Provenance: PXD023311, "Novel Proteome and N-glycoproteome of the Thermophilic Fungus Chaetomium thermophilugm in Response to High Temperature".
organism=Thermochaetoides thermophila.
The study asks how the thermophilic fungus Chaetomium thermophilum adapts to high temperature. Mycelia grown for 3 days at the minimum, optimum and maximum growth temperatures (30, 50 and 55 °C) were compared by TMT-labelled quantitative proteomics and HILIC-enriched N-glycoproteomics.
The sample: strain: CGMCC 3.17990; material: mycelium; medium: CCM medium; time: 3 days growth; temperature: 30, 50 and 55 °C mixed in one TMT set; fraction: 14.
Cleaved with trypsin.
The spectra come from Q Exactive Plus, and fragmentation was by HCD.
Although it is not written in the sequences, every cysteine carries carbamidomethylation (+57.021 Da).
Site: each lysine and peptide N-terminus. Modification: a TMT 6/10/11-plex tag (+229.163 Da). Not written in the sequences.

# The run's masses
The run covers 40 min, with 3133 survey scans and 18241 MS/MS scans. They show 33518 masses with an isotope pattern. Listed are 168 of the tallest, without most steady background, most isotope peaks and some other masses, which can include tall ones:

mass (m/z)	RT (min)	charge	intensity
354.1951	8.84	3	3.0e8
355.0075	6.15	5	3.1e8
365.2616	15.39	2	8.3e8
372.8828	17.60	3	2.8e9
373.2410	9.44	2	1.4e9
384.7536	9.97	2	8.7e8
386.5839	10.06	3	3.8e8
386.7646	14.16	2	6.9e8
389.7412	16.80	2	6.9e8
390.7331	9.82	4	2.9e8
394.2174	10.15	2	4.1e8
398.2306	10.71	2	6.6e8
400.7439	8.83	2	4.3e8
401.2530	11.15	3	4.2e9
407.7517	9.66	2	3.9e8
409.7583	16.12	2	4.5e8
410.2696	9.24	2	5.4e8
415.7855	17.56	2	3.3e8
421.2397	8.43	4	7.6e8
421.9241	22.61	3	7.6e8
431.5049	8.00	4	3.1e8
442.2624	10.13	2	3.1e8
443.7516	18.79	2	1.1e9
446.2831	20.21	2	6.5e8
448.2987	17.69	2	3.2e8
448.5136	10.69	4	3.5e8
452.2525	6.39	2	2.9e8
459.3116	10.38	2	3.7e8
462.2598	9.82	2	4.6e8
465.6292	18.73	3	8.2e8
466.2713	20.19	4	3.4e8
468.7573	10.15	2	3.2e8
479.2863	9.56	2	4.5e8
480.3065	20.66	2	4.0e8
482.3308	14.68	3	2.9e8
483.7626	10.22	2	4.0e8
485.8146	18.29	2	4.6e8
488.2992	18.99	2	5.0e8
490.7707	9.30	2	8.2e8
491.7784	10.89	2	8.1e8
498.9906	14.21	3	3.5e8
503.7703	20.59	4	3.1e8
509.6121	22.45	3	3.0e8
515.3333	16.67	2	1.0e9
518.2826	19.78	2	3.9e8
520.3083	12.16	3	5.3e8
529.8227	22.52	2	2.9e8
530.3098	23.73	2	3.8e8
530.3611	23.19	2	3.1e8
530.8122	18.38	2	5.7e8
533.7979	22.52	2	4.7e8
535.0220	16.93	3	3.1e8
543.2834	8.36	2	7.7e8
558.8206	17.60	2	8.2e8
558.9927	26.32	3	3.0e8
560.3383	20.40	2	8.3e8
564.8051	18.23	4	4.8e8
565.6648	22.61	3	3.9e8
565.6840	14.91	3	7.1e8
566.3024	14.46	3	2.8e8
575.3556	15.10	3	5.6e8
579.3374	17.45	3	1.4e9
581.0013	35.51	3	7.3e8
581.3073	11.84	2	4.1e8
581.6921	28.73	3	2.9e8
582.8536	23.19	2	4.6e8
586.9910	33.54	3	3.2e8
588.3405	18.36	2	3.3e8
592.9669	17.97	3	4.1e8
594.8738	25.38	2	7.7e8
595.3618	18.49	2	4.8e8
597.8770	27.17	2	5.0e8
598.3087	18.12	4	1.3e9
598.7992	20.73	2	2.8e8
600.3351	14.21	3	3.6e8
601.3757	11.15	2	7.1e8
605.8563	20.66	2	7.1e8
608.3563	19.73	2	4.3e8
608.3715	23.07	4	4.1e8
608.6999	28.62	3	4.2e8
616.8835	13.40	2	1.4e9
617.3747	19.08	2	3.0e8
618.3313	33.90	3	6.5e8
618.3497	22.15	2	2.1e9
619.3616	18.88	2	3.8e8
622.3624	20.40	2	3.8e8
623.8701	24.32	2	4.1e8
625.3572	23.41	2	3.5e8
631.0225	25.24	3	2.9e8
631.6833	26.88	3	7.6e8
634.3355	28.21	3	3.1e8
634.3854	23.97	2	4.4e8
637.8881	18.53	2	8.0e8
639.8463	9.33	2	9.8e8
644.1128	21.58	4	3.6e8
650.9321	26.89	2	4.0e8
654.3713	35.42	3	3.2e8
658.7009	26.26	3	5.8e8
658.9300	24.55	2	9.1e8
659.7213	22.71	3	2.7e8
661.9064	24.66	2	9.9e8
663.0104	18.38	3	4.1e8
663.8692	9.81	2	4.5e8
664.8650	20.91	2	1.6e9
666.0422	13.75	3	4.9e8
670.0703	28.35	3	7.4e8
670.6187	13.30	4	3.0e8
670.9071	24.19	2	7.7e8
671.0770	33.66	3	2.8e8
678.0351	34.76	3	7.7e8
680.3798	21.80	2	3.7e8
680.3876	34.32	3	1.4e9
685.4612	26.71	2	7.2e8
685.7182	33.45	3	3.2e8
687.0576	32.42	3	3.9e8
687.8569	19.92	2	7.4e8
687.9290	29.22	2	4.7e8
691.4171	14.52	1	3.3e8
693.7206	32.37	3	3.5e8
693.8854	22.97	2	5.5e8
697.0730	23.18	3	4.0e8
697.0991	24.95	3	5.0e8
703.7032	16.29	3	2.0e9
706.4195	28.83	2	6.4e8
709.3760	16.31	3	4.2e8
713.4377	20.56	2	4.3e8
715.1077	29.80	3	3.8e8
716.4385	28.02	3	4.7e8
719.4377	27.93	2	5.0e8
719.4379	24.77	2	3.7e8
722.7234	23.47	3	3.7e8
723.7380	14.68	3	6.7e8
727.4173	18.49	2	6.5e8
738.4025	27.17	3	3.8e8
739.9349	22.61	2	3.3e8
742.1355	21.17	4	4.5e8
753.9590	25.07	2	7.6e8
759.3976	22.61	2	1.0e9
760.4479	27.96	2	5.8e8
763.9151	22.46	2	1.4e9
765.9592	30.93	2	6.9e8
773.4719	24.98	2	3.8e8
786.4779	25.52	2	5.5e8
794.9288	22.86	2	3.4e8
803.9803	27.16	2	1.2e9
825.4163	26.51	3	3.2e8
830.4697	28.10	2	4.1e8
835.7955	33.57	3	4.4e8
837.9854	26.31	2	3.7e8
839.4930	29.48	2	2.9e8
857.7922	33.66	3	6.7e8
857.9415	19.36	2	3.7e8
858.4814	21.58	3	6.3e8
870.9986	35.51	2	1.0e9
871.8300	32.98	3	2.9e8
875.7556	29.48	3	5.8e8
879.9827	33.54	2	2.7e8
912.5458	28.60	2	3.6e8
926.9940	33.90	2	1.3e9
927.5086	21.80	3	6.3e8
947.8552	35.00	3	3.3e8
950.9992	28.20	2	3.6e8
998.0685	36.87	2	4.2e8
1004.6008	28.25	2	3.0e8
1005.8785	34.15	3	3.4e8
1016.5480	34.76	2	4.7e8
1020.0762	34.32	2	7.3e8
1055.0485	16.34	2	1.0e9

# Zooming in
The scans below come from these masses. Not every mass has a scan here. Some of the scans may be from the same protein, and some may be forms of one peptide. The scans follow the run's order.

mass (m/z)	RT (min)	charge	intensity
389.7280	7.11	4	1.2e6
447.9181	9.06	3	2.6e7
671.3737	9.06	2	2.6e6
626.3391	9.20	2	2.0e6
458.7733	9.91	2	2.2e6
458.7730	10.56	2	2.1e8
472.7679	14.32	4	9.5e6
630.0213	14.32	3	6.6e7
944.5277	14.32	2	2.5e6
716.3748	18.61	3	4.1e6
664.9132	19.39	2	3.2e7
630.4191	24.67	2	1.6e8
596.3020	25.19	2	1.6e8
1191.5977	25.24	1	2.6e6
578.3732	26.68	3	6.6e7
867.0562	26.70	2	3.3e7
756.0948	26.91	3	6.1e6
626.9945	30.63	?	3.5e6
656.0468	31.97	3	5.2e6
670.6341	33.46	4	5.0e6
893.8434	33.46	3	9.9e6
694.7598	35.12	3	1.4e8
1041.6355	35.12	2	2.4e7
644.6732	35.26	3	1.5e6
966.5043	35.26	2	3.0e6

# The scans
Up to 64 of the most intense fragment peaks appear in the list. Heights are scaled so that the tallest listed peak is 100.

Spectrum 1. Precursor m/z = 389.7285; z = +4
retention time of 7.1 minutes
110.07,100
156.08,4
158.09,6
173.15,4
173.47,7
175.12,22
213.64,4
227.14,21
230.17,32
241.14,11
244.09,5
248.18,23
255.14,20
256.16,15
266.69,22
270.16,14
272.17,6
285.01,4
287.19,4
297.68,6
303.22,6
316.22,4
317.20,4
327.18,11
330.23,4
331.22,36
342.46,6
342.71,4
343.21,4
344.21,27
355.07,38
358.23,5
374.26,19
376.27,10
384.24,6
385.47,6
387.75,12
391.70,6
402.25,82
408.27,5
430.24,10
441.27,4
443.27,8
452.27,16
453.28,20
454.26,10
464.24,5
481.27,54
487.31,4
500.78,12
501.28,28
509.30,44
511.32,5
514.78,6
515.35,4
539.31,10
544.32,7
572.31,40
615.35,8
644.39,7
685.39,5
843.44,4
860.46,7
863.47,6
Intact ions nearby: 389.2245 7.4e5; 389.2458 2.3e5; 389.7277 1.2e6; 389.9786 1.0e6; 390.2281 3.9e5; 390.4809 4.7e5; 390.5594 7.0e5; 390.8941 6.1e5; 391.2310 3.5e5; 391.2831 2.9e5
Explained peaks: 110.07 is imm(H); 402.25 is b2+; 509.30 is y6++; 331.22 is b1+; 230.17 is whole tag; 266.69 is y2++; 175.12 is y1+; 374.26 is a2+; 452.27 is y5++; 270.16 is b3++; 500.78 is y6-NH3++; 387.75 is y4++; 327.18 is b4++; 539.31 is b3+; 443.27 is y5-H2O++; 644.39 is y3-NH3+; 158.09 is y1-NH3+; 384.24 is b2-H2O+; 391.70 is b5++; 303.22 is a1+; 385.47 is parent-NH3++++; 244.09 is internal-NE; 511.32 is a3+; 515.35 is y2-NH3+; 487.31 is internal-EK
Best hit: TAHNEIEKR
Match probability: 99%
Protein: Putative specific RNA polymerase II transcription factor (CTHT_0041170, G0SA66, Chaetomium thermophilum)

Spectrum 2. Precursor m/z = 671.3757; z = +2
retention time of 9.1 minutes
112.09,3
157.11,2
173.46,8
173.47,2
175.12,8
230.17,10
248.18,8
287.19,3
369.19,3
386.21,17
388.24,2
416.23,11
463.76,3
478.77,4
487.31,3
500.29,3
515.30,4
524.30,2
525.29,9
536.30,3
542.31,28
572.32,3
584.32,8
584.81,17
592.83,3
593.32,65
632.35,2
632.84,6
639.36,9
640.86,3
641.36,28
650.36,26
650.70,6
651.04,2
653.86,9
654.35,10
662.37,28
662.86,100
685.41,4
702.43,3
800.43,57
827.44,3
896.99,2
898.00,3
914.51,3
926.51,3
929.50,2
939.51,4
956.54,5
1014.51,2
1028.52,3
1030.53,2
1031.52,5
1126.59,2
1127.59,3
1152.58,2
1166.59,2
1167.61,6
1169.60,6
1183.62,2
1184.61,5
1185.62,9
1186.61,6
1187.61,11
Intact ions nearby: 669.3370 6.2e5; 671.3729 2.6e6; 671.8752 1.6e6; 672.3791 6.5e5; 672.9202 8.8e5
Explained peaks: 662.86 is parent-NH3++; 800.43 is b6+; 542.31 is y4+; 662.37 is parent-H2O++; 386.21 is y3+; 416.23 is b2+; 230.17 is whole tag; 525.29 is y4-NH3+; 584.32 is b9++; 175.12 is y1+; 956.54 is b7+; 515.30 is b3+; 939.51 is b7-NH3+; 478.77 is b7++; 685.41 is b5+; 572.32 is b4+; 369.19 is y3-NH3+; 926.51 is y8+; 463.76 is y8++; 827.44 is y7+; 287.19 is b1+; 112.09 is imm(R-NH3); 487.31 is a3+; 524.30 is y4-H2O+; 388.24 is a2+; 157.11 is y1-H2O+
Best hit: GEVGLDRPNR
Match probability: 99%
Protein: Trehalase (CTHT_0062430, G0SE50, Chaetomium thermophilum)

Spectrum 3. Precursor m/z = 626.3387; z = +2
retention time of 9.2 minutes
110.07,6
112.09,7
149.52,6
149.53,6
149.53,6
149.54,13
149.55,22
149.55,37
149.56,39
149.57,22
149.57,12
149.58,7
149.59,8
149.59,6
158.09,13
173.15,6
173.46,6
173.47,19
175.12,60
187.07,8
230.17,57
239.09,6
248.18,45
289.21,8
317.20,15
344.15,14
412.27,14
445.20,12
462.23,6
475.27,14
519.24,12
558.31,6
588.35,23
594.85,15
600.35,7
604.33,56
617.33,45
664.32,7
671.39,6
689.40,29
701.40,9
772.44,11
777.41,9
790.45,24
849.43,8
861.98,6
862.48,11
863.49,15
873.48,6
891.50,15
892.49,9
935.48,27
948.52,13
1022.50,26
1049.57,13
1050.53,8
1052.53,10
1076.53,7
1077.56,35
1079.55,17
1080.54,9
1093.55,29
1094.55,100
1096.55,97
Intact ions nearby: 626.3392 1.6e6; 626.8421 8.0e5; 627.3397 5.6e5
Explained peaks: 175.12 is y1+; 230.17 is whole tag; 617.33 is parent-H2O++; 1077.56 is b9+; 689.40 is b5+; 935.48 is y9+; 790.45 is b6+; 588.35 is b4+; 317.20 is b1+; 891.50 is b7+; 475.27 is b3+; 344.15 is y3-NH3+; 1049.57 is a9+; 948.52 is b8+; 158.09 is y1-NH3+; 445.20 is y4-NH3+; 772.44 is b6-H2O+; 777.41 is y7+; 289.21 is a1+; 112.09 is imm(R-NH3); 664.32 is y6+; 873.48 is b7-H2O+; 462.23 is y4+; 671.39 is b5-H2O+
Best hit: SGTLTTTGER
Match probability: 99%
Protein: Uncharacterized protein (CTHT_0015540, G0S208, Chaetomium thermophilum)

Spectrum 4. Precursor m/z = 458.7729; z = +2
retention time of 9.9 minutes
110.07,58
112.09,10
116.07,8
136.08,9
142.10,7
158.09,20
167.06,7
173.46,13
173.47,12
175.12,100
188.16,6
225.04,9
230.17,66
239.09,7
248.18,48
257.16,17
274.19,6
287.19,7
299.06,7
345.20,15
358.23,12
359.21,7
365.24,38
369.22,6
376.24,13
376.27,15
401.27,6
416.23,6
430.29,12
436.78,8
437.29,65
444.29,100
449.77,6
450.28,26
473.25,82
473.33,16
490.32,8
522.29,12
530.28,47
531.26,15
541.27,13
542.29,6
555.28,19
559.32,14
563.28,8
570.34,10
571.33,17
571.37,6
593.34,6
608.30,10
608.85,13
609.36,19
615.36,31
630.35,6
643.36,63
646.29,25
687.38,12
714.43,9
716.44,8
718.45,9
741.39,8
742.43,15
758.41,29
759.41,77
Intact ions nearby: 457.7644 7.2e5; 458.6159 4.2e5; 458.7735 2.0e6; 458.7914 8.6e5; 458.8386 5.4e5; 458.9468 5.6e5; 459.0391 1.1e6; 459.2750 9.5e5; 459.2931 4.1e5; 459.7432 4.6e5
Explained peaks: 444.29 is y4+; 175.12 is y1+; 473.25 is b3+; 230.17 is whole tag; 643.36 is b5+; 530.28 is b4+; 615.36 is a5+; 158.09 is y1-NH3+; 257.16 is y2-NH3+; 742.43 is b6+; 559.32 is y5+; 358.23 is b2+; 112.09 is imm(R-NH3); 714.43 is a6+; 287.19 is b1+; 274.19 is y2+; 449.77 is parent-H2O++; 542.29 is y5-NH3+; 630.35 is y6+
Best hit: GADGIVR
Match probability: 99%
Protein: Cellobiose dehydrogenase-like protein (CTHT_0022390, G0S434, Chaetomium thermophilum)

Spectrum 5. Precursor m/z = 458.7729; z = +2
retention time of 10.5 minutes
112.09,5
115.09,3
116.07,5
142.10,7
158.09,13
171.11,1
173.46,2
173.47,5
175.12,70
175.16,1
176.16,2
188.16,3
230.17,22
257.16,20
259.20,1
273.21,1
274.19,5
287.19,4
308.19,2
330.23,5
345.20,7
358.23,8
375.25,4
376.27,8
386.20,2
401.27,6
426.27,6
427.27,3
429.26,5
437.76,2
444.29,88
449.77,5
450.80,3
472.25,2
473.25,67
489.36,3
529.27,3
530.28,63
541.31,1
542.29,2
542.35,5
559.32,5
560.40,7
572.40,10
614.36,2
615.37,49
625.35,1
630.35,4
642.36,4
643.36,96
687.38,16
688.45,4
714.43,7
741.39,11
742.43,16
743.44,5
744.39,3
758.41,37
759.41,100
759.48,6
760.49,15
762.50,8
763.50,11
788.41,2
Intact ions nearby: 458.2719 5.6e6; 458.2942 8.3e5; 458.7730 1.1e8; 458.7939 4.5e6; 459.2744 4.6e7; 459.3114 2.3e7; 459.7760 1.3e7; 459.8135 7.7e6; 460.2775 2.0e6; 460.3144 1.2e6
The same precursor as scan 4. Recurring here: scan 4's b4+, b5+, b6+, y1+, y2+, y4+, y5+ and y6+.
Explained peaks: 643.36 is b5+; 444.29 is y4+; 175.12 is y1+; 473.25 is b3+; 530.28 is b4+; 615.37 is a5+; 230.17 is whole tag; 257.16 is y2-NH3+; 742.43 is b6+; 158.09 is y1-NH3+; 358.23 is b2+; 714.43 is a6+; 330.23 is a2+; 559.32 is y5+; 112.09 is imm(R-NH3); 274.19 is y2+; 449.77 is parent-H2O++; 630.35 is y6+; 287.19 is b1+; 427.27 is y4-NH3+; 542.29 is y5-NH3+; 625.35 is b5-H2O+; 171.11 is internal-GI; 259.20 is a1+
Best hit: GADGIVR
Match probability: 99%
Protein: Cellobiose dehydrogenase-like protein (CTHT_0022390, G0S434, Chaetomium thermophilum)

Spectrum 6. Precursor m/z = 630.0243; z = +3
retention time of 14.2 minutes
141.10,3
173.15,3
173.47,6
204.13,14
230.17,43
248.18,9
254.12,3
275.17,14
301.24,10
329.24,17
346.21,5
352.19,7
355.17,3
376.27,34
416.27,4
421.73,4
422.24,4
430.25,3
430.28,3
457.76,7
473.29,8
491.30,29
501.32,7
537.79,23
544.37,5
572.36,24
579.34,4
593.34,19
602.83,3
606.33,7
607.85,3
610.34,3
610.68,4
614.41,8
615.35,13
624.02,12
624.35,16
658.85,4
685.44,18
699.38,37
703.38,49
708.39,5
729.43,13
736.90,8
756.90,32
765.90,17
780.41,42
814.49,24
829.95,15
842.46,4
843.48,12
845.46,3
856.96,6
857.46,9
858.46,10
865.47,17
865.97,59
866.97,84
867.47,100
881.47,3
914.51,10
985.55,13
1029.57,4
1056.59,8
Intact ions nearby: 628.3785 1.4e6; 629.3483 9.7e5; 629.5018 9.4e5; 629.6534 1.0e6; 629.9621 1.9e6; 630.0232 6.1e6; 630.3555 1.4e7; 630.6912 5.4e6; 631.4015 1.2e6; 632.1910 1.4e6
Explained peaks: 703.38 is y4+; 230.17 is whole tag; 780.41 is y12++; 699.38 is b11++; 376.27 is y1+; 756.90 is b12++; 491.30 is y2+; 814.49 is b6+; 572.36 is b4+; 537.79 is y7++; 593.34 is b9++; 685.44 is b5+; 329.24 is b1+; 624.35 is parent-NH3+++; 624.02 is parent-H2O+++; 301.24 is a1+; 473.29 is b3+; 736.90 is y11++; 606.33 is y3+; 352.19 is y4++; 708.39 is y10++; 544.37 is a4+; 416.27 is b2+; 658.85 is y9++; 421.73 is y5-NH3++; 1029.57 is b8+; 842.46 is y5-NH3+; 430.25 is y5++
Best hit: VSGVIETNRPDDK
Match probability: 99%
Protein: 26S proteasome regulatory subunit-like protein (CTHT_0044010, G0S8Z7, Chaetomium thermophilum)

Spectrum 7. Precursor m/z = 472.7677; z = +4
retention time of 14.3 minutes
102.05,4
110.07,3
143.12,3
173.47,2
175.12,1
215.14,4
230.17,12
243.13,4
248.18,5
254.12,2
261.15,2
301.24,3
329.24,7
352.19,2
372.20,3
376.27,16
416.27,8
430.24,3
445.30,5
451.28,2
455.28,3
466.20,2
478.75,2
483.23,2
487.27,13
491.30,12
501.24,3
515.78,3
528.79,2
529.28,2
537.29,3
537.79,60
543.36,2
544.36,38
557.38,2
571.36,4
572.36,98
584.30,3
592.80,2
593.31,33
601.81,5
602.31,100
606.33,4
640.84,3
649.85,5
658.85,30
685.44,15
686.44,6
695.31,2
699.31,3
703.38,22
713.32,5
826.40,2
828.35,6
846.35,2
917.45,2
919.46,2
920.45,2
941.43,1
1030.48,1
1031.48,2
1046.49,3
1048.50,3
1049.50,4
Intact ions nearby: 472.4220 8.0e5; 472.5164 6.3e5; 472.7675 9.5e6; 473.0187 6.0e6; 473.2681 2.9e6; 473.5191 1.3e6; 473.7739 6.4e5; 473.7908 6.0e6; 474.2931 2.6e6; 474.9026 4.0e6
Same neutral mass as scan 6, at another charge and at about the same time. The peaks in common include scan 6's y1+, y2+, y3+, y4+, y4++, y5++, y7++ and y9++.
Explained peaks: 602.31 is y8++; 572.36 is b4+; 537.79 is y7++; 544.36 is a4+; 593.31 is y8-H2O++; 658.85 is y9++; 703.38 is y4+; 376.27 is y1+; 685.44 is b5+; 487.27 is y6++; 230.17 is whole tag; 491.30 is y2+; 416.27 is b2+; 329.24 is b1+; 445.30 is a3+; 649.85 is y9-H2O++; 102.05 is imm(E); 215.14 is internal-IE-CO; 606.33 is y3+; 243.13 is internal-IE; 455.28 is b3-H2O+; 372.20 is internal-TNR; 501.24 is internal-ETNR; 301.24 is a1+; 430.24 is y5++; 483.23 is internal-NRPD; 352.19 is y4++; 529.28 is y7-NH3++; 478.75 is y6-NH3++; 528.79 is y7-H2O++
Best hit: VSGVIETNRPDDK
Match probability: 99%
Protein: 26S proteasome regulatory subunit-like protein (CTHT_0044010, G0S8Z7, Chaetomium thermophilum)

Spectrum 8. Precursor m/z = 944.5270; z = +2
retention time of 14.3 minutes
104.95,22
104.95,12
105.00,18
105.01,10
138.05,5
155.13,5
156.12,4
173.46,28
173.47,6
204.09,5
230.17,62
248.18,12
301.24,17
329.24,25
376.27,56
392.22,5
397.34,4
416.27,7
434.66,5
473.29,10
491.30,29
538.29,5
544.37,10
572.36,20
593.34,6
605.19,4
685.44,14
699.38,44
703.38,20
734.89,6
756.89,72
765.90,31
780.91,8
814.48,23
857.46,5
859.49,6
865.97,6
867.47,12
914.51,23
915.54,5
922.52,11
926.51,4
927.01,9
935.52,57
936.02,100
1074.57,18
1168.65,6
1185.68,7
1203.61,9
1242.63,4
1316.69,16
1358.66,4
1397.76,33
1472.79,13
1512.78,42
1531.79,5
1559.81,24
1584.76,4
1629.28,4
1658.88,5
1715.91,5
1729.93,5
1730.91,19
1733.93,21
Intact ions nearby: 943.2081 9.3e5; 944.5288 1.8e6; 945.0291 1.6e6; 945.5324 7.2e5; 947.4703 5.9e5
Same neutral mass as scan 7, in a different charge state and at about the same time. The peaks in common include that scan's b1+, b2+, b4+, b5+, y1+, y2+ and y4+.
Explained peaks: 936.02 is parent-NH3++; 756.89 is b12++; 230.17 is whole tag; 935.52 is parent-H2O++; 376.27 is y1+; 699.38 is b11++; 1512.78 is b12+; 1397.76 is b11+; 491.30 is y2+; 329.24 is b1+; 1559.81 is y12+; 814.48 is b6+; 572.36 is b4+; 703.38 is y4+; 1074.57 is y7+; 301.24 is a1+; 1316.69 is y9+; 685.44 is b5+; 1472.79 is y11+; 544.37 is a4+; 473.29 is b3+; 1203.61 is y8+; 416.27 is b2+; 1185.68 is b9+; 1168.65 is b9-NH3+; 593.34 is b9++; 859.49 is y5+; 915.54 is b7+
Best hit: VSGVIETNRPDDK
Match probability: 99%
Protein: 26S proteasome regulatory subunit-like protein (CTHT_0044010, G0S8Z7, Chaetomium thermophilum)

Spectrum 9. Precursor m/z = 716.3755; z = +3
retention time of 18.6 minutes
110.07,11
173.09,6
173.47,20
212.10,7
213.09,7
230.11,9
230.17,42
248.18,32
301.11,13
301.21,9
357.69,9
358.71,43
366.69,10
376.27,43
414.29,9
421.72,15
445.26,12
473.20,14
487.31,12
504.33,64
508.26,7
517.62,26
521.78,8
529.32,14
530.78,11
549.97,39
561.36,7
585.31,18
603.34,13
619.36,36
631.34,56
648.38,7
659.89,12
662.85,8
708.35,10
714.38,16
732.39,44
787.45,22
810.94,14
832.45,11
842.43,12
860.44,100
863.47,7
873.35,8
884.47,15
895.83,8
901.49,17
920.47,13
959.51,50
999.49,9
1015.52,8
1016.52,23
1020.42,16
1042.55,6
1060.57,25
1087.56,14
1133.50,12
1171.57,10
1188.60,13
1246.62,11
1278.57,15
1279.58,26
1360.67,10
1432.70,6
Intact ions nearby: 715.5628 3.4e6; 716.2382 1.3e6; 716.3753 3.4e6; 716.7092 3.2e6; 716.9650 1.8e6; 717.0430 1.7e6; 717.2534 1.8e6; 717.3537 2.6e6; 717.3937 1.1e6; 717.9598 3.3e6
Explained peaks: 860.44 is b6+; 504.33 is y2+; 631.34 is b4+; 959.51 is b7+; 732.39 is b5+; 376.27 is y1+; 358.71 is y4++; 230.17 is whole tag; 619.36 is y3+; 1060.57 is b8+; 1016.52 is y7+; 787.45 is y5+; 901.49 is y6+; 714.38 is b5-H2O+; 884.47 is y6-NH3+; 1087.56 is y8+; 1188.60 is y9+; 603.34 is a4+; 301.11 is internal-AN[+0.9840]N; 445.26 is b3+; 487.31 is y2-NH3+; 842.43 is b6-H2O+; 1246.62 is b10+; 832.45 is a6+; 1360.67 is b11+; 1171.57 is y9-NH3+; 230.11 is internal-TQ; 999.49 is y7-NH3+; 213.09 is internal-PD; 212.10 is internal-TQ-H2O; 173.09 is internal-TA; 1042.55 is b8-H2O+
Best hit: SAGWTQVTAN[+0.9840]NAPDQK
Match probability: 98%
Protein: Cellobiose dehydrogenase-like protein (CTHT_0022390, G0S434, Chaetomium thermophilum)

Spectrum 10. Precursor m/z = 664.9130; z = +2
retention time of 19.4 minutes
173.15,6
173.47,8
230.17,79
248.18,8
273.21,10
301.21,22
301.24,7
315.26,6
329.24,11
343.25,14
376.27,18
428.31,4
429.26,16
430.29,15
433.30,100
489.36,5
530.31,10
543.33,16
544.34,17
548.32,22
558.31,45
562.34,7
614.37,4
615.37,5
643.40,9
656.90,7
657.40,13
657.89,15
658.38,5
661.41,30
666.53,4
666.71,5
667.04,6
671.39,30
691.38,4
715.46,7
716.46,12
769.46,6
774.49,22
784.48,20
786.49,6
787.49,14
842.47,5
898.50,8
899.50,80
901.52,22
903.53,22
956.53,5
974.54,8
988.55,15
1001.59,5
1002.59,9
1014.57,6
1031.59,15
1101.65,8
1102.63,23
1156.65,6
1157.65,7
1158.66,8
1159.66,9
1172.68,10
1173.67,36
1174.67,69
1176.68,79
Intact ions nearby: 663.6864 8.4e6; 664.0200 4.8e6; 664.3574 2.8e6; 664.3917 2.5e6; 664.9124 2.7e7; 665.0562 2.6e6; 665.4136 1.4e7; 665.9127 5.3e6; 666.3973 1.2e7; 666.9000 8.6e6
Explained peaks: 230.17 is whole tag; 901.52 is y6+; 376.27 is y1+; 543.33 is b3+; 329.24 is b1+; 715.46 is y4+; 301.24 is a1+; 786.49 is y5+; 769.46 is y5-NH3+; 489.36 is y2+; 614.37 is b4+; 428.31 is b2+
Best hit: VVDAPEIK
Match probability: 90%
Protein: 26S proteasome regulatory subunit-like protein (CTHT_0044010, G0S8Z7, Chaetomium thermophilum)
Likely also present: LSPLEEGK (2+, m/z 665.90): 430.29 is b2+; 433.30 is y2+; 562.34 is y3+; 691.38 is y4+; 898.50 is b6+; 988.55 is y7+

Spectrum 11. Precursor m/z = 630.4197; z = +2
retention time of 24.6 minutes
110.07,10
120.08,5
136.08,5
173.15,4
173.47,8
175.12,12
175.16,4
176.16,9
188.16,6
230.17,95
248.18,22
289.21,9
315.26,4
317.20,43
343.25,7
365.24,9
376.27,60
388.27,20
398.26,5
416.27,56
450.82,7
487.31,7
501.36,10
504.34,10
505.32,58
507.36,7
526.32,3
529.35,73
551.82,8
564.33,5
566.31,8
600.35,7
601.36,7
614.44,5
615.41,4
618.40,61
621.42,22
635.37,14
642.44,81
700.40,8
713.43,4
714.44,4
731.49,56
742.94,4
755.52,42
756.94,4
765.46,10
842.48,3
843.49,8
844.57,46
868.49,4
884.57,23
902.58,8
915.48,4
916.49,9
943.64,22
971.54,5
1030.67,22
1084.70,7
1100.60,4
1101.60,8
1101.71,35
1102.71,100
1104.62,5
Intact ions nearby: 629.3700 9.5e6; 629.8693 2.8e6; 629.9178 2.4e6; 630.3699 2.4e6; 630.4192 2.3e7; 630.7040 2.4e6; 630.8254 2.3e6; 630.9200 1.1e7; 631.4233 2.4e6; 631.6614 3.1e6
Explained peaks: 230.17 is whole tag; 642.44 is b4+; 529.35 is b3+; 618.40 is y3+; 376.27 is y1+; 505.32 is y2+; 416.27 is b2+; 731.49 is y4+; 844.57 is y5+; 317.20 is b1+; 755.52 is b5+; 884.57 is b6+; 621.42 is parent-H2O++; 943.64 is y6+; 388.27 is a2+; 501.36 is a3+; 289.21 is a1+; 487.31 is y2-H2O+; 614.44 is a4+; 398.26 is b2-H2O+
Best hit: SVLLIEK
Match probability: 99%
Protein: Cellobiose dehydrogenase-like protein (CTHT_0022390, G0S434, Chaetomium thermophilum)

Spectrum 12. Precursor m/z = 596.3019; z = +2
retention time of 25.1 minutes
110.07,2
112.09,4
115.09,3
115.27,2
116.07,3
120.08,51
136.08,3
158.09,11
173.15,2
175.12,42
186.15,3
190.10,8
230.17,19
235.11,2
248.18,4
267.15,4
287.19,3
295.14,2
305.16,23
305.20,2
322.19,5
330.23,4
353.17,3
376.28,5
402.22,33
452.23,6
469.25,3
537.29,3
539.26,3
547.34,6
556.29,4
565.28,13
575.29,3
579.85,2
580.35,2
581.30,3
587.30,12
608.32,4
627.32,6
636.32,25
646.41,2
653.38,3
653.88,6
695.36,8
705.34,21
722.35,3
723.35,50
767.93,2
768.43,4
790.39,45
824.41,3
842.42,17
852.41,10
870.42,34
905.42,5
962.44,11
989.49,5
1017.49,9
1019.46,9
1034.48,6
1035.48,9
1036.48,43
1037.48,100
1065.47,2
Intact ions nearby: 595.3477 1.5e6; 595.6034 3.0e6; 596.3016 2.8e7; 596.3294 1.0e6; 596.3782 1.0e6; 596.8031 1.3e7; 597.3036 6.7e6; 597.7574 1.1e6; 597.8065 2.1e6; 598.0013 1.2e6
Explained peaks: 120.08 is imm(F); 723.35 is b5+; 790.39 is y6+; 175.12 is y1+; 870.42 is b6+; 402.22 is b2+; 636.32 is b4+; 305.16 is y2-NH3+; 705.34 is b5-H2O+; 230.17 is whole tag; 842.42 is a6+; 565.28 is b3+; 587.30 is parent-H2O++; 158.09 is y1-NH3+; 852.41 is b6-H2O+; 1017.49 is b7+; 695.36 is a5+; 627.32 is y5+; 452.23 is y3-NH3+; 905.42 is y7+; 989.49 is a7+; 322.19 is y2+; 608.32 is a4+; 556.29 is y4+; 112.09 is imm(R-NH3); 267.15 is internal-FF-CO; 537.29 is a3+; 287.19 is b1+; 469.25 is y3+; 136.08 is imm(Y); 539.26 is y4-NH3+; 235.11 is internal-YA; 295.14 is internal-FF
Best hit: GDYASFFR
Match probability: 99%
Protein: Putative nicotinamide mononucleotide transmembrane transporter protein (CTHT_0050380, G0SD11, Chaetomium thermophilum)

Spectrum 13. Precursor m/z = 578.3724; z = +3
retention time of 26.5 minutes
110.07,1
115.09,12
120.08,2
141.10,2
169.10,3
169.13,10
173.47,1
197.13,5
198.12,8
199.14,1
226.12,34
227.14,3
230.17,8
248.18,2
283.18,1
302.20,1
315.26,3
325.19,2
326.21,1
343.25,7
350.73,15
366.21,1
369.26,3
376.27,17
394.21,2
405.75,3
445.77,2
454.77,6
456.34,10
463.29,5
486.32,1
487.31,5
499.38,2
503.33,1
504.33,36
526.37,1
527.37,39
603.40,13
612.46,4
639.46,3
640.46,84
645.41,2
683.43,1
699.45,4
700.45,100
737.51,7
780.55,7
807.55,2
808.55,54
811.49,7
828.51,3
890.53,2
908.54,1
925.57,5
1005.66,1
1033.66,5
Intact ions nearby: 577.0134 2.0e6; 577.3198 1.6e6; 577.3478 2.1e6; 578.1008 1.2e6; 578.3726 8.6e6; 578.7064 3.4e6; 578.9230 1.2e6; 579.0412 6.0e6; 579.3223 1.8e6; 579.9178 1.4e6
Explained peaks: 700.45 is y4+; 640.46 is b4+; 808.55 is b6+; 527.37 is b3+; 504.33 is y2+; 226.12 is internal-PQ; 376.27 is y1+; 350.73 is y4++; 603.40 is y3+; 456.34 is b2+; 169.13 is internal-PV-CO; 198.12 is internal-PQ-CO; 230.17 is whole tag; 811.49 is y5-NH3+; 343.25 is b1+; 737.51 is b5+; 780.55 is a6+; 454.77 is y6-NH3++; 925.57 is y6+; 197.13 is internal-PV; 487.31 is y2-NH3+; 463.29 is y6++; 1033.66 is b8+; 612.46 is a4+; 315.26 is a1+; 169.10 is internal-PA; 828.51 is y5+; 394.21 is internal-PAPQ; 325.19 is internal-QPV; 499.38 is a3+; 141.10 is internal-PA-CO; 486.32 is y2-H2O+; 1005.66 is a8+; 683.43 is y4-NH3+; 908.54 is y6-NH3+; 302.20 is y3++
Best hit: ILALPAPQPVQK
Match probability: 99%
Protein: Cellobiose dehydrogenase-like protein (CTHT_0022390, G0S434, Chaetomium thermophilum)

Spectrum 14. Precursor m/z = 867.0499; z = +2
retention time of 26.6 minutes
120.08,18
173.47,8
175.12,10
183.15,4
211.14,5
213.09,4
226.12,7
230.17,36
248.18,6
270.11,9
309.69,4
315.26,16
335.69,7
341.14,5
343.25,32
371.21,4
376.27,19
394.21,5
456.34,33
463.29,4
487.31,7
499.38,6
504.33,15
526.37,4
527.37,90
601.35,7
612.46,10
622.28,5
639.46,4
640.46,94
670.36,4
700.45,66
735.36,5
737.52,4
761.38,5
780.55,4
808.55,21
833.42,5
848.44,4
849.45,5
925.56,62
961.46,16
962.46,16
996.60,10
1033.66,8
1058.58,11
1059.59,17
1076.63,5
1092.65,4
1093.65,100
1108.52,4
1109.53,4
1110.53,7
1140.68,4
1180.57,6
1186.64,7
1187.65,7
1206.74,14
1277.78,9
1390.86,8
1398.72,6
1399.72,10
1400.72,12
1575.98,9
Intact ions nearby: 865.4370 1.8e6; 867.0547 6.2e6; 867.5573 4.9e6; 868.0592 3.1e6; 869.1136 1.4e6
Same neutral mass as scan 13, in a different charge state and at about the same time. Recurring here: that scan's b5+, b6+, b8+, y1+, y2+, y4+, y6+ and y6++.
Explained peaks: 1093.65 is y8+; 640.46 is b4+; 527.37 is b3+; 700.45 is y4+; 925.56 is y6+; 230.17 is whole tag; 456.34 is b2+; 343.25 is b1+; 808.55 is b6+; 376.27 is y1+; 315.26 is a1+; 504.33 is y2+; 1206.74 is y9+; 996.60 is y7+; 612.46 is a4+; 1277.78 is y10+; 1390.86 is y11+; 1033.66 is b8+; 487.31 is y2-NH3+; 226.12 is internal-PQ; 499.38 is a3+; 394.21 is internal-PAPQ; 211.14 is internal-LP; 1076.63 is y8-NH3+; 463.29 is y6++; 183.15 is internal-LP-CO; 780.55 is a6+; 737.52 is b5+
Best hit: ILALPAPQPVQK
Match probability: 90%
Protein: Cellobiose dehydrogenase-like protein (CTHT_0022390, G0S434, Chaetomium thermophilum)

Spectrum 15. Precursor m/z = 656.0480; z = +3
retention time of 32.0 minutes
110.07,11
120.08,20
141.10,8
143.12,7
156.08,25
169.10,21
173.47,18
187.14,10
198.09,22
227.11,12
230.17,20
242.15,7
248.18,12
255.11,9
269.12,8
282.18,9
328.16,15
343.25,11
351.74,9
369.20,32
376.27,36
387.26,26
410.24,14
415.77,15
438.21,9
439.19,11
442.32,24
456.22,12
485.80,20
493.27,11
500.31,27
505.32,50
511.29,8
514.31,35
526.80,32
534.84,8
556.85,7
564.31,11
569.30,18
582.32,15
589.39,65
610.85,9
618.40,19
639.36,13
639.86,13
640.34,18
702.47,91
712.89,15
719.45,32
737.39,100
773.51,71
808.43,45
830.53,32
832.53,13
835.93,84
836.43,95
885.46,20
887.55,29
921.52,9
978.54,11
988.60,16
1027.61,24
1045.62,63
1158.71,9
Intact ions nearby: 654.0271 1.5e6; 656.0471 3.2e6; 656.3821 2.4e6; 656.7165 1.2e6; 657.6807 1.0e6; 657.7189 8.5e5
Explained peaks: 737.39 is y7+; 702.47 is b4+; 773.51 is b5+; 589.39 is b3+; 1045.62 is b9+; 808.43 is y8+; 830.53 is b6+; 369.20 is y7++; 887.55 is b7+; 156.08 is y1+; 442.32 is b2+; 1027.61 is b9-H2O+; 169.10 is internal-AP; 230.17 is whole tag; 120.08 is imm(F); 569.30 is y5+; 640.34 is y6+; 988.60 is b8+; 328.16 is y3+; 582.32 is internal-PAIQTA; 410.24 is internal-PAIQ; 456.22 is y4+; 227.11 is y2+; 110.07 is imm(H); 343.25 is b1+; 978.54 is y10+; 439.19 is y4-NH3+; 921.52 is y9+; 282.18 is internal-IAP; 1158.71 is b10+; 438.21 is y4-H2O+; 141.10 is internal-AP-CO; 511.29 is internal-PAIQT; 242.15 is internal-IQ
Best hit: IVFLAGGTGIAPAIQTAH
Match probability: 99%
Protein: FAD-binding FR-type domain-containing protein (CTHT_0067640, G0SGU8, Chaetomium thermophilum)

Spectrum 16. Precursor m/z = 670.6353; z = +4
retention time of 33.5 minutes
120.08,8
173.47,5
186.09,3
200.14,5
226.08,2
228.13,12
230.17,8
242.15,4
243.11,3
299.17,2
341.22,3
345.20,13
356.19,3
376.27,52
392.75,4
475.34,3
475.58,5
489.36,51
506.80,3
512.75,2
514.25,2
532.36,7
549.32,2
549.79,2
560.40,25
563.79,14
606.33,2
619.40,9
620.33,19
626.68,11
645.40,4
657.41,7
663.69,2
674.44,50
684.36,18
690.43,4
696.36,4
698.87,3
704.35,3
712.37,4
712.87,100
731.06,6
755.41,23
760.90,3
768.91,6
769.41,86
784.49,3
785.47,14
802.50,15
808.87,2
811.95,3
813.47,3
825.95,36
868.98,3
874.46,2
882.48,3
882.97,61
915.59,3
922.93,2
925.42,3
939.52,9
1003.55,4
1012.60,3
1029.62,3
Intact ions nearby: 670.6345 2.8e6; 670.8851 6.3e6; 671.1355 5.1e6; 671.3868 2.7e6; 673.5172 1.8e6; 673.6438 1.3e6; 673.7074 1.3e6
Explained peaks: 712.87 is b11++; 769.41 is b12++; 882.97 is b14++; 376.27 is y1+; 489.36 is y2+; 674.44 is y4+; 825.95 is b13++; 560.40 is y3+; 620.33 is b9++; 684.36 is b10++; 802.50 is y5+; 785.47 is y5-NH3+; 563.79 is b8++; 345.20 is b1+; 228.13 is internal-IN; 939.52 is b15++; 230.17 is whole tag; 657.41 is y4-NH3+; 200.14 is internal-IN-CO; 242.15 is internal-IQ; 1003.55 is b16++; 915.59 is y6+; 1029.62 is y7+; 186.09 is internal-QG; 506.80 is y7-NH3++; 760.90 is b12-NH3++; 1012.60 is y7-NH3+; 243.11 is internal-QN; 356.19 is internal-NLQ; 341.22 is internal-VIQ; 704.35 is b11-NH3++; 514.25 is b7++; 874.46 is b14-NH3++; 299.17 is internal-IQG
Best hit: DPNDREAVIQGIINLQNALK
Match probability: 99%
Protein: Cellobiose dehydrogenase-like protein (CTHT_0022390, G0S434, Chaetomium thermophilum)

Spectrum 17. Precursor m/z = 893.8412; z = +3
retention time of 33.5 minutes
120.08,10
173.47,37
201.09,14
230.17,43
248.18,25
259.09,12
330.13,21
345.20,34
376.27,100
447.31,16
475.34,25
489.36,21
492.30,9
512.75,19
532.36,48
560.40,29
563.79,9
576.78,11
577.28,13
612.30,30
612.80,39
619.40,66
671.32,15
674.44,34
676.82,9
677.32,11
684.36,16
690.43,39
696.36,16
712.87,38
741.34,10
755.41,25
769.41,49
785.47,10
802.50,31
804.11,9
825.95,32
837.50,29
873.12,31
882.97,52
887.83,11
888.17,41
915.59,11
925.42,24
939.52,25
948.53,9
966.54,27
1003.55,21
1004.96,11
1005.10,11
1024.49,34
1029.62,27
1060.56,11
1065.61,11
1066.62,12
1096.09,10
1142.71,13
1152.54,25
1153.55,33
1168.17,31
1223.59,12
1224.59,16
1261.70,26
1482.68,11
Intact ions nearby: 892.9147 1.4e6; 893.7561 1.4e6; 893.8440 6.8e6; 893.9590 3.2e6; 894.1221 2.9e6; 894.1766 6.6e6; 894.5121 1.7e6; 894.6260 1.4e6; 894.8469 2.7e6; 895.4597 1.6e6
Same neutral mass as scan 16, at another charge and at about the same time. Shared peaks include that scan's b16++, y1+, y2+, y3+, y4+, y5+, y6+ and y7+.
Explained peaks: 376.27 is y1+; 882.97 is b14++; 769.41 is b12++; 230.17 is whole tag; 888.17 is parent-NH3+++; 712.87 is b11++; 674.44 is y4+; 345.20 is b1+; 825.95 is b13++; 1168.17 is y19++; 802.50 is y5+; 560.40 is y3+; 1029.62 is y7+; 939.52 is b15++; 489.36 is y2+; 1003.55 is b16++; 684.36 is b10++; 671.32 is b4+; 201.09 is internal-EA; 1142.71 is y8+; 1005.10 is y16++; 1060.56 is b17++; 915.59 is y6+; 887.83 is parent-H2O+++; 1096.09 is b18++; 785.47 is y5-NH3+; 563.79 is b8++
Best hit: DPNDREAVIQGIINLQNALK
Match probability: 99%
Protein: Cellobiose dehydrogenase-like protein (CTHT_0022390, G0S434, Chaetomium thermophilum)

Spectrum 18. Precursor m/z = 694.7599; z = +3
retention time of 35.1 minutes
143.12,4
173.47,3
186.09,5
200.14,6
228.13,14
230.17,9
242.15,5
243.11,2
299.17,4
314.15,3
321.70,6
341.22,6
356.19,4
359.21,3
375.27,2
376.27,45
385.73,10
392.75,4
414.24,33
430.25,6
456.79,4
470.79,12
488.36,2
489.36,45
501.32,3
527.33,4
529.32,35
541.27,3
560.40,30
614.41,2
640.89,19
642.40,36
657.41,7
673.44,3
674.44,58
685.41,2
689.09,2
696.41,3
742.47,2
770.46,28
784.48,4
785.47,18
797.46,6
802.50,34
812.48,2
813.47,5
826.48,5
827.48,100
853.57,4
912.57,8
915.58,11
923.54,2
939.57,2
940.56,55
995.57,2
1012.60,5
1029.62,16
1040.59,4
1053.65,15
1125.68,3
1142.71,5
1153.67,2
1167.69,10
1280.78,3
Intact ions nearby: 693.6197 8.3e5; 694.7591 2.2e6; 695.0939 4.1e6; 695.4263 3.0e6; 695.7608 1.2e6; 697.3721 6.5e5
Relative to scan 17, this peptide measures about 597.24 Da lighter. Recurring here: that scan's y1+, y2+, y3+, y4+, y5+, y6+, y7+ and y8+.
Explained peaks: 827.48 is b6+; 674.44 is y4+; 940.56 is b7+; 489.36 is y2+; 376.27 is y1+; 642.40 is b4+; 529.32 is b3+; 802.50 is y5+; 560.40 is y3+; 770.46 is b5+; 785.47 is y5-NH3+; 1029.62 is y7+; 1053.65 is b8+; 228.13 is internal-IN; 915.58 is y6+; 1167.69 is b9+; 230.17 is whole tag; 912.57 is a7+; 657.41 is y4-NH3+; 200.14 is internal-IN-CO; 430.25 is b2+; 341.22 is internal-VIQ; 1012.60 is y7-NH3+; 242.15 is internal-IQ; 186.09 is internal-QG; 1142.71 is y8+; 356.19 is internal-NLQ; 299.17 is internal-IQG; 501.32 is a3+; 1125.68 is y8-NH3+; 1280.78 is b10+; 314.15 is internal-QNA; 359.21 is b1+; 243.11 is internal-QN; 923.54 is b7-NH3+; 742.47 is a5+; 689.09 is parent-NH3+++; 614.41 is a4+
Best hit: EAVIQGIINLQNALK
Match probability: 99%
Protein: Cellobiose dehydrogenase-like protein (CTHT_0022390, G0S434, Chaetomium thermophilum)

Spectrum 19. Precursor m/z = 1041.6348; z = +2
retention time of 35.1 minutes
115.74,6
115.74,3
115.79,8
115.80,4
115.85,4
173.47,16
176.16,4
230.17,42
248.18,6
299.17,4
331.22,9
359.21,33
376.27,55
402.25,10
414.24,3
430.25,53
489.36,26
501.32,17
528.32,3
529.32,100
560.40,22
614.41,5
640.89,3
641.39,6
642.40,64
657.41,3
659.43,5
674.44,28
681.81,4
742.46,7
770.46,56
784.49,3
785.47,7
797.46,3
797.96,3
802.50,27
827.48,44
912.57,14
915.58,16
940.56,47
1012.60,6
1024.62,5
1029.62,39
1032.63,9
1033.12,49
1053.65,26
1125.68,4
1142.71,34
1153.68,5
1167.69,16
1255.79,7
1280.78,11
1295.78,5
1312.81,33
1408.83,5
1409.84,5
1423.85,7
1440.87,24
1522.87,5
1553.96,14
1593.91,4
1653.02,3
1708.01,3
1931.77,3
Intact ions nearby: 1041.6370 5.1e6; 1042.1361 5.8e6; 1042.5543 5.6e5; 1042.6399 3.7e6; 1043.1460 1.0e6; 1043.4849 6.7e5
The same neutral mass as scan 18, in a different charge state and at about the same time. The peaks in common include that scan's y1+, y2+, y3+, y4+, y5+, y6+, y7+ and y8+.
Explained peaks: 529.32 is b3+; 642.40 is b4+; 770.46 is b5+; 376.27 is y1+; 430.25 is b2+; 1033.12 is parent-NH3++; 940.56 is b7+; 827.48 is b6+; 230.17 is whole tag; 1029.62 is y7+; 1142.71 is y8+; 359.21 is b1+; 1312.81 is y10+; 674.44 is y4+; 802.50 is y5+; 489.36 is y2+; 1053.65 is b8+; 1440.87 is y11+; 560.40 is y3+; 501.32 is a3+; 1167.69 is b9+; 915.58 is y6+; 912.57 is a7+; 1553.96 is y12+; 1280.78 is b10+; 402.25 is a2+; 331.22 is a1+; 1032.63 is parent-H2O++; 742.46 is a5+; 1255.79 is y9+; 1423.85 is y11-NH3+; 785.47 is y5-NH3+; 1012.60 is y7-NH3+; 1522.87 is b12+; 1295.78 is y10-NH3+; 614.41 is a4+; 1408.83 is b11+; 1593.91 is b13+; 1125.68 is y8-NH3+; 299.17 is internal-IQG; 657.41 is y4-NH3+; 1653.02 is y13+
Best hit: EAVIQGIINLQNALK
Match probability: 99%
Protein: Cellobiose dehydrogenase-like protein (CTHT_0022390, G0S434, Chaetomium thermophilum)

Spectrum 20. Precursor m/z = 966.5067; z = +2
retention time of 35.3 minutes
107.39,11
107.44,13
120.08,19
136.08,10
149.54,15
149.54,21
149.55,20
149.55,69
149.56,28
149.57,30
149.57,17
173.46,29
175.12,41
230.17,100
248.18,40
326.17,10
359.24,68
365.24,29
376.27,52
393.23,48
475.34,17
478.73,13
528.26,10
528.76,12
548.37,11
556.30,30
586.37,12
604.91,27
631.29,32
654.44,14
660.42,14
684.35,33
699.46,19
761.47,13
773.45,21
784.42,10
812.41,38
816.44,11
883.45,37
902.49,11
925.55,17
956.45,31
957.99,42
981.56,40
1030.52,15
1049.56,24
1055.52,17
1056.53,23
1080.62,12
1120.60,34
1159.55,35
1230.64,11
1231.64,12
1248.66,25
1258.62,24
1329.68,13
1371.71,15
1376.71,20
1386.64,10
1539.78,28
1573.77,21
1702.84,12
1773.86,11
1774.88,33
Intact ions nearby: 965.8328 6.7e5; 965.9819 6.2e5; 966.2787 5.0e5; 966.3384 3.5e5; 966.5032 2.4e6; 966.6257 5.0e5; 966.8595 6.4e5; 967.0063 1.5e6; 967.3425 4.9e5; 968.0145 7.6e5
Explained peaks: 230.17 is whole tag; 359.24 is y3+; 393.23 is b1+; 957.99 is parent-NH3++; 175.12 is y1+; 812.41 is b4+; 883.45 is b5+; 1159.55 is b7+; 1120.60 is y10+; 684.35 is b3+; 556.30 is b2+; 365.24 is a1+; 1539.78 is y13+; 1248.66 is y11+; 1049.56 is y9+; 1258.62 is b8+; 773.45 is y7+; 1573.77 is b11+; 1376.71 is y12+; 120.08 is imm(F); 1030.52 is b6+; 1371.71 is b9+; 1231.64 is y11-NH3+; 902.49 is y8+; 1230.64 is y11-H2O+; 136.08 is imm(Y); 784.42 is a4+
Best hit: YYQQAFEVLSN[+0.9840]ALR
Match probability: 99%
Protein: Cellobiose dehydrogenase-like protein (CTHT_0022390, G0S434, Chaetomium thermophilum)

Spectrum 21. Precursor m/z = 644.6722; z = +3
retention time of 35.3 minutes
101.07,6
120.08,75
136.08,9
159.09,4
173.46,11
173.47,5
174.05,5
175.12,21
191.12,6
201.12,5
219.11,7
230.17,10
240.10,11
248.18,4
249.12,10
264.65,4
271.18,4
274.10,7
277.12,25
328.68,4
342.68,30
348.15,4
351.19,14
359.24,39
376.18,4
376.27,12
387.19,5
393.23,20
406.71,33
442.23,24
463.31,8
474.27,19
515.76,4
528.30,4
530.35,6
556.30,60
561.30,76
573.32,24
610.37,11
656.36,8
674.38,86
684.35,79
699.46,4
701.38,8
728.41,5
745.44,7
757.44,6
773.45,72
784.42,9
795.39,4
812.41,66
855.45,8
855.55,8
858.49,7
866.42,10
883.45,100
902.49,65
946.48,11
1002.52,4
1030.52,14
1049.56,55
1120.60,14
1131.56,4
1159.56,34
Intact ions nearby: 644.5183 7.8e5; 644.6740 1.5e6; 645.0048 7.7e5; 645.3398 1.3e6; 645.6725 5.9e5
The same neutral mass as scan 20, in a different charge state and at about the same time. Recurring here: scan 20's b6+, b7+, y1+, y3+, y7+, y8+, y9+ and y10+.
Explained peaks: 883.45 is b5+; 674.38 is y6+; 684.35 is b3+; 561.30 is y5+; 120.08 is imm(F); 773.45 is y7+; 812.41 is b4+; 902.49 is y8+; 556.30 is b2+; 1049.56 is y9+; 359.24 is y3+; 1159.56 is b7+; 277.12 is internal-FE; 175.12 is y1+; 393.23 is b1+; 474.27 is y4+; 1030.52 is b6+; 1120.60 is y10+; 866.42 is b5-NH3+; 230.17 is whole tag; 249.12 is internal-FE-CO; 784.42 is a4+; 136.08 is imm(Y); 656.36 is a3+; 855.45 is a5+; 274.10 is internal-SN[+0.9840]A; 219.11 is internal-AF; 191.12 is internal-AF-CO; 101.07 is imm(Q); 201.12 is internal-LS; 387.19 is internal-LSN[+0.9840]A; 271.18 is y2-NH3+; 1002.52 is a6+; 1131.56 is a7+; 528.30 is a2+; 376.18 is internal-FEV; 795.39 is b4-NH3+; 348.15 is internal-AFE
Best hit: YYQQAFEVLSN[+0.9840]ALR
Match probability: 99%
Protein: Cellobiose dehydrogenase-like protein (CTHT_0022390, G0S434, Chaetomium thermophilum)

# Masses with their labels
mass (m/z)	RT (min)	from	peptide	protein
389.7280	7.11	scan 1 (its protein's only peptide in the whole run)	TAHNEIEKR	Putative specific RNA polymerase II transcription factor (G0SA66) (rests on one peptide)
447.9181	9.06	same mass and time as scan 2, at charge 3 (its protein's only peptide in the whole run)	GEVGLDRPNR	Trehalase (G0SE50) (rests on one peptide)
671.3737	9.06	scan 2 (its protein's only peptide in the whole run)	GEVGLDRPNR	Trehalase (G0SE50) (rests on one peptide)
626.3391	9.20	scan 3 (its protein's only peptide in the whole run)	SGTLTTTGER	Uncharacterized protein (G0S208) (rests on one peptide)
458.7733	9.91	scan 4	GADGIVR	Cellobiose dehydrogenase-like protein (G0S434)
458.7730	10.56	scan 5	GADGIVR	Cellobiose dehydrogenase-like protein (G0S434)
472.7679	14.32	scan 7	VSGVIETNRPDDK	26S proteasome regulatory subunit-like protein (G0S8Z7)
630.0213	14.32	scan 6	VSGVIETNRPDDK	26S proteasome regulatory subunit-like protein (G0S8Z7)
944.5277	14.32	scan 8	VSGVIETNRPDDK	26S proteasome regulatory subunit-like protein (G0S8Z7)
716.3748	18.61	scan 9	SAGWTQVTAN[+0.9840]NAPDQK	Cellobiose dehydrogenase-like protein (G0S434)
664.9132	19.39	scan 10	VVDAPEIK	26S proteasome regulatory subunit-like protein (G0S8Z7)
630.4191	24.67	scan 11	SVLLIEK	Cellobiose dehydrogenase-like protein (G0S434)
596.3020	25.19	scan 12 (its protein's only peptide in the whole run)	GDYASFFR	Putative nicotinamide mononucleotide transmembrane transporter protein (G0SD11) (rests on one peptide)
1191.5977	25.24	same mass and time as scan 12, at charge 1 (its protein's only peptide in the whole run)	GDYASFFR	Putative nicotinamide mononucleotide transmembrane transporter protein (G0SD11) (rests on one peptide)
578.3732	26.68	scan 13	ILALPAPQPVQK	Cellobiose dehydrogenase-like protein (G0S434)
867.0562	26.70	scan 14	ILALPAPQPVQK	Cellobiose dehydrogenase-like protein (G0S434)
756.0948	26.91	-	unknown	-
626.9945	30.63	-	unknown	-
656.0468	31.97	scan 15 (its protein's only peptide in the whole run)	IVFLAGGTGIAPAIQTAH	FAD-binding FR-type domain-containing protein (G0SGU8) (rests on one peptide)
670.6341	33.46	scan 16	DPNDREAVIQGIINLQNALK	Cellobiose dehydrogenase-like protein (G0S434)
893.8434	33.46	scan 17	DPNDREAVIQGIINLQNALK	Cellobiose dehydrogenase-like protein (G0S434)
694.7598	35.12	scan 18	EAVIQGIINLQNALK	Cellobiose dehydrogenase-like protein (G0S434)
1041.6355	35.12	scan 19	EAVIQGIINLQNALK	Cellobiose dehydrogenase-like protein (G0S434)
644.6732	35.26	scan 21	YYQQAFEVLSN[+0.9840]ALR	Cellobiose dehydrogenase-like protein (G0S434)
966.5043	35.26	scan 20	YYQQAFEVLSN[+0.9840]ALR	Cellobiose dehydrogenase-like protein (G0S434)

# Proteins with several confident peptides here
- Scans 4, 5, 9, 11, 13, 14, 16, 17, 18, 19, 20 and 21: 7 peptides of Cellobiose dehydrogenase-like protein (CTHT_0022390, G0S434, Chaetomium thermophilum). These scans cover residues 277-283, 393-422, 611-617, 671-690 and 789-800 of its 832 residues.
- Scans 6, 7, 8 and 10: 2 peptides of 26S proteasome regulatory subunit-like protein (CTHT_0044010, G0S8Z7, Chaetomium thermophilum). These scans cover residues 279-286 and 450-462 of its 495 residues.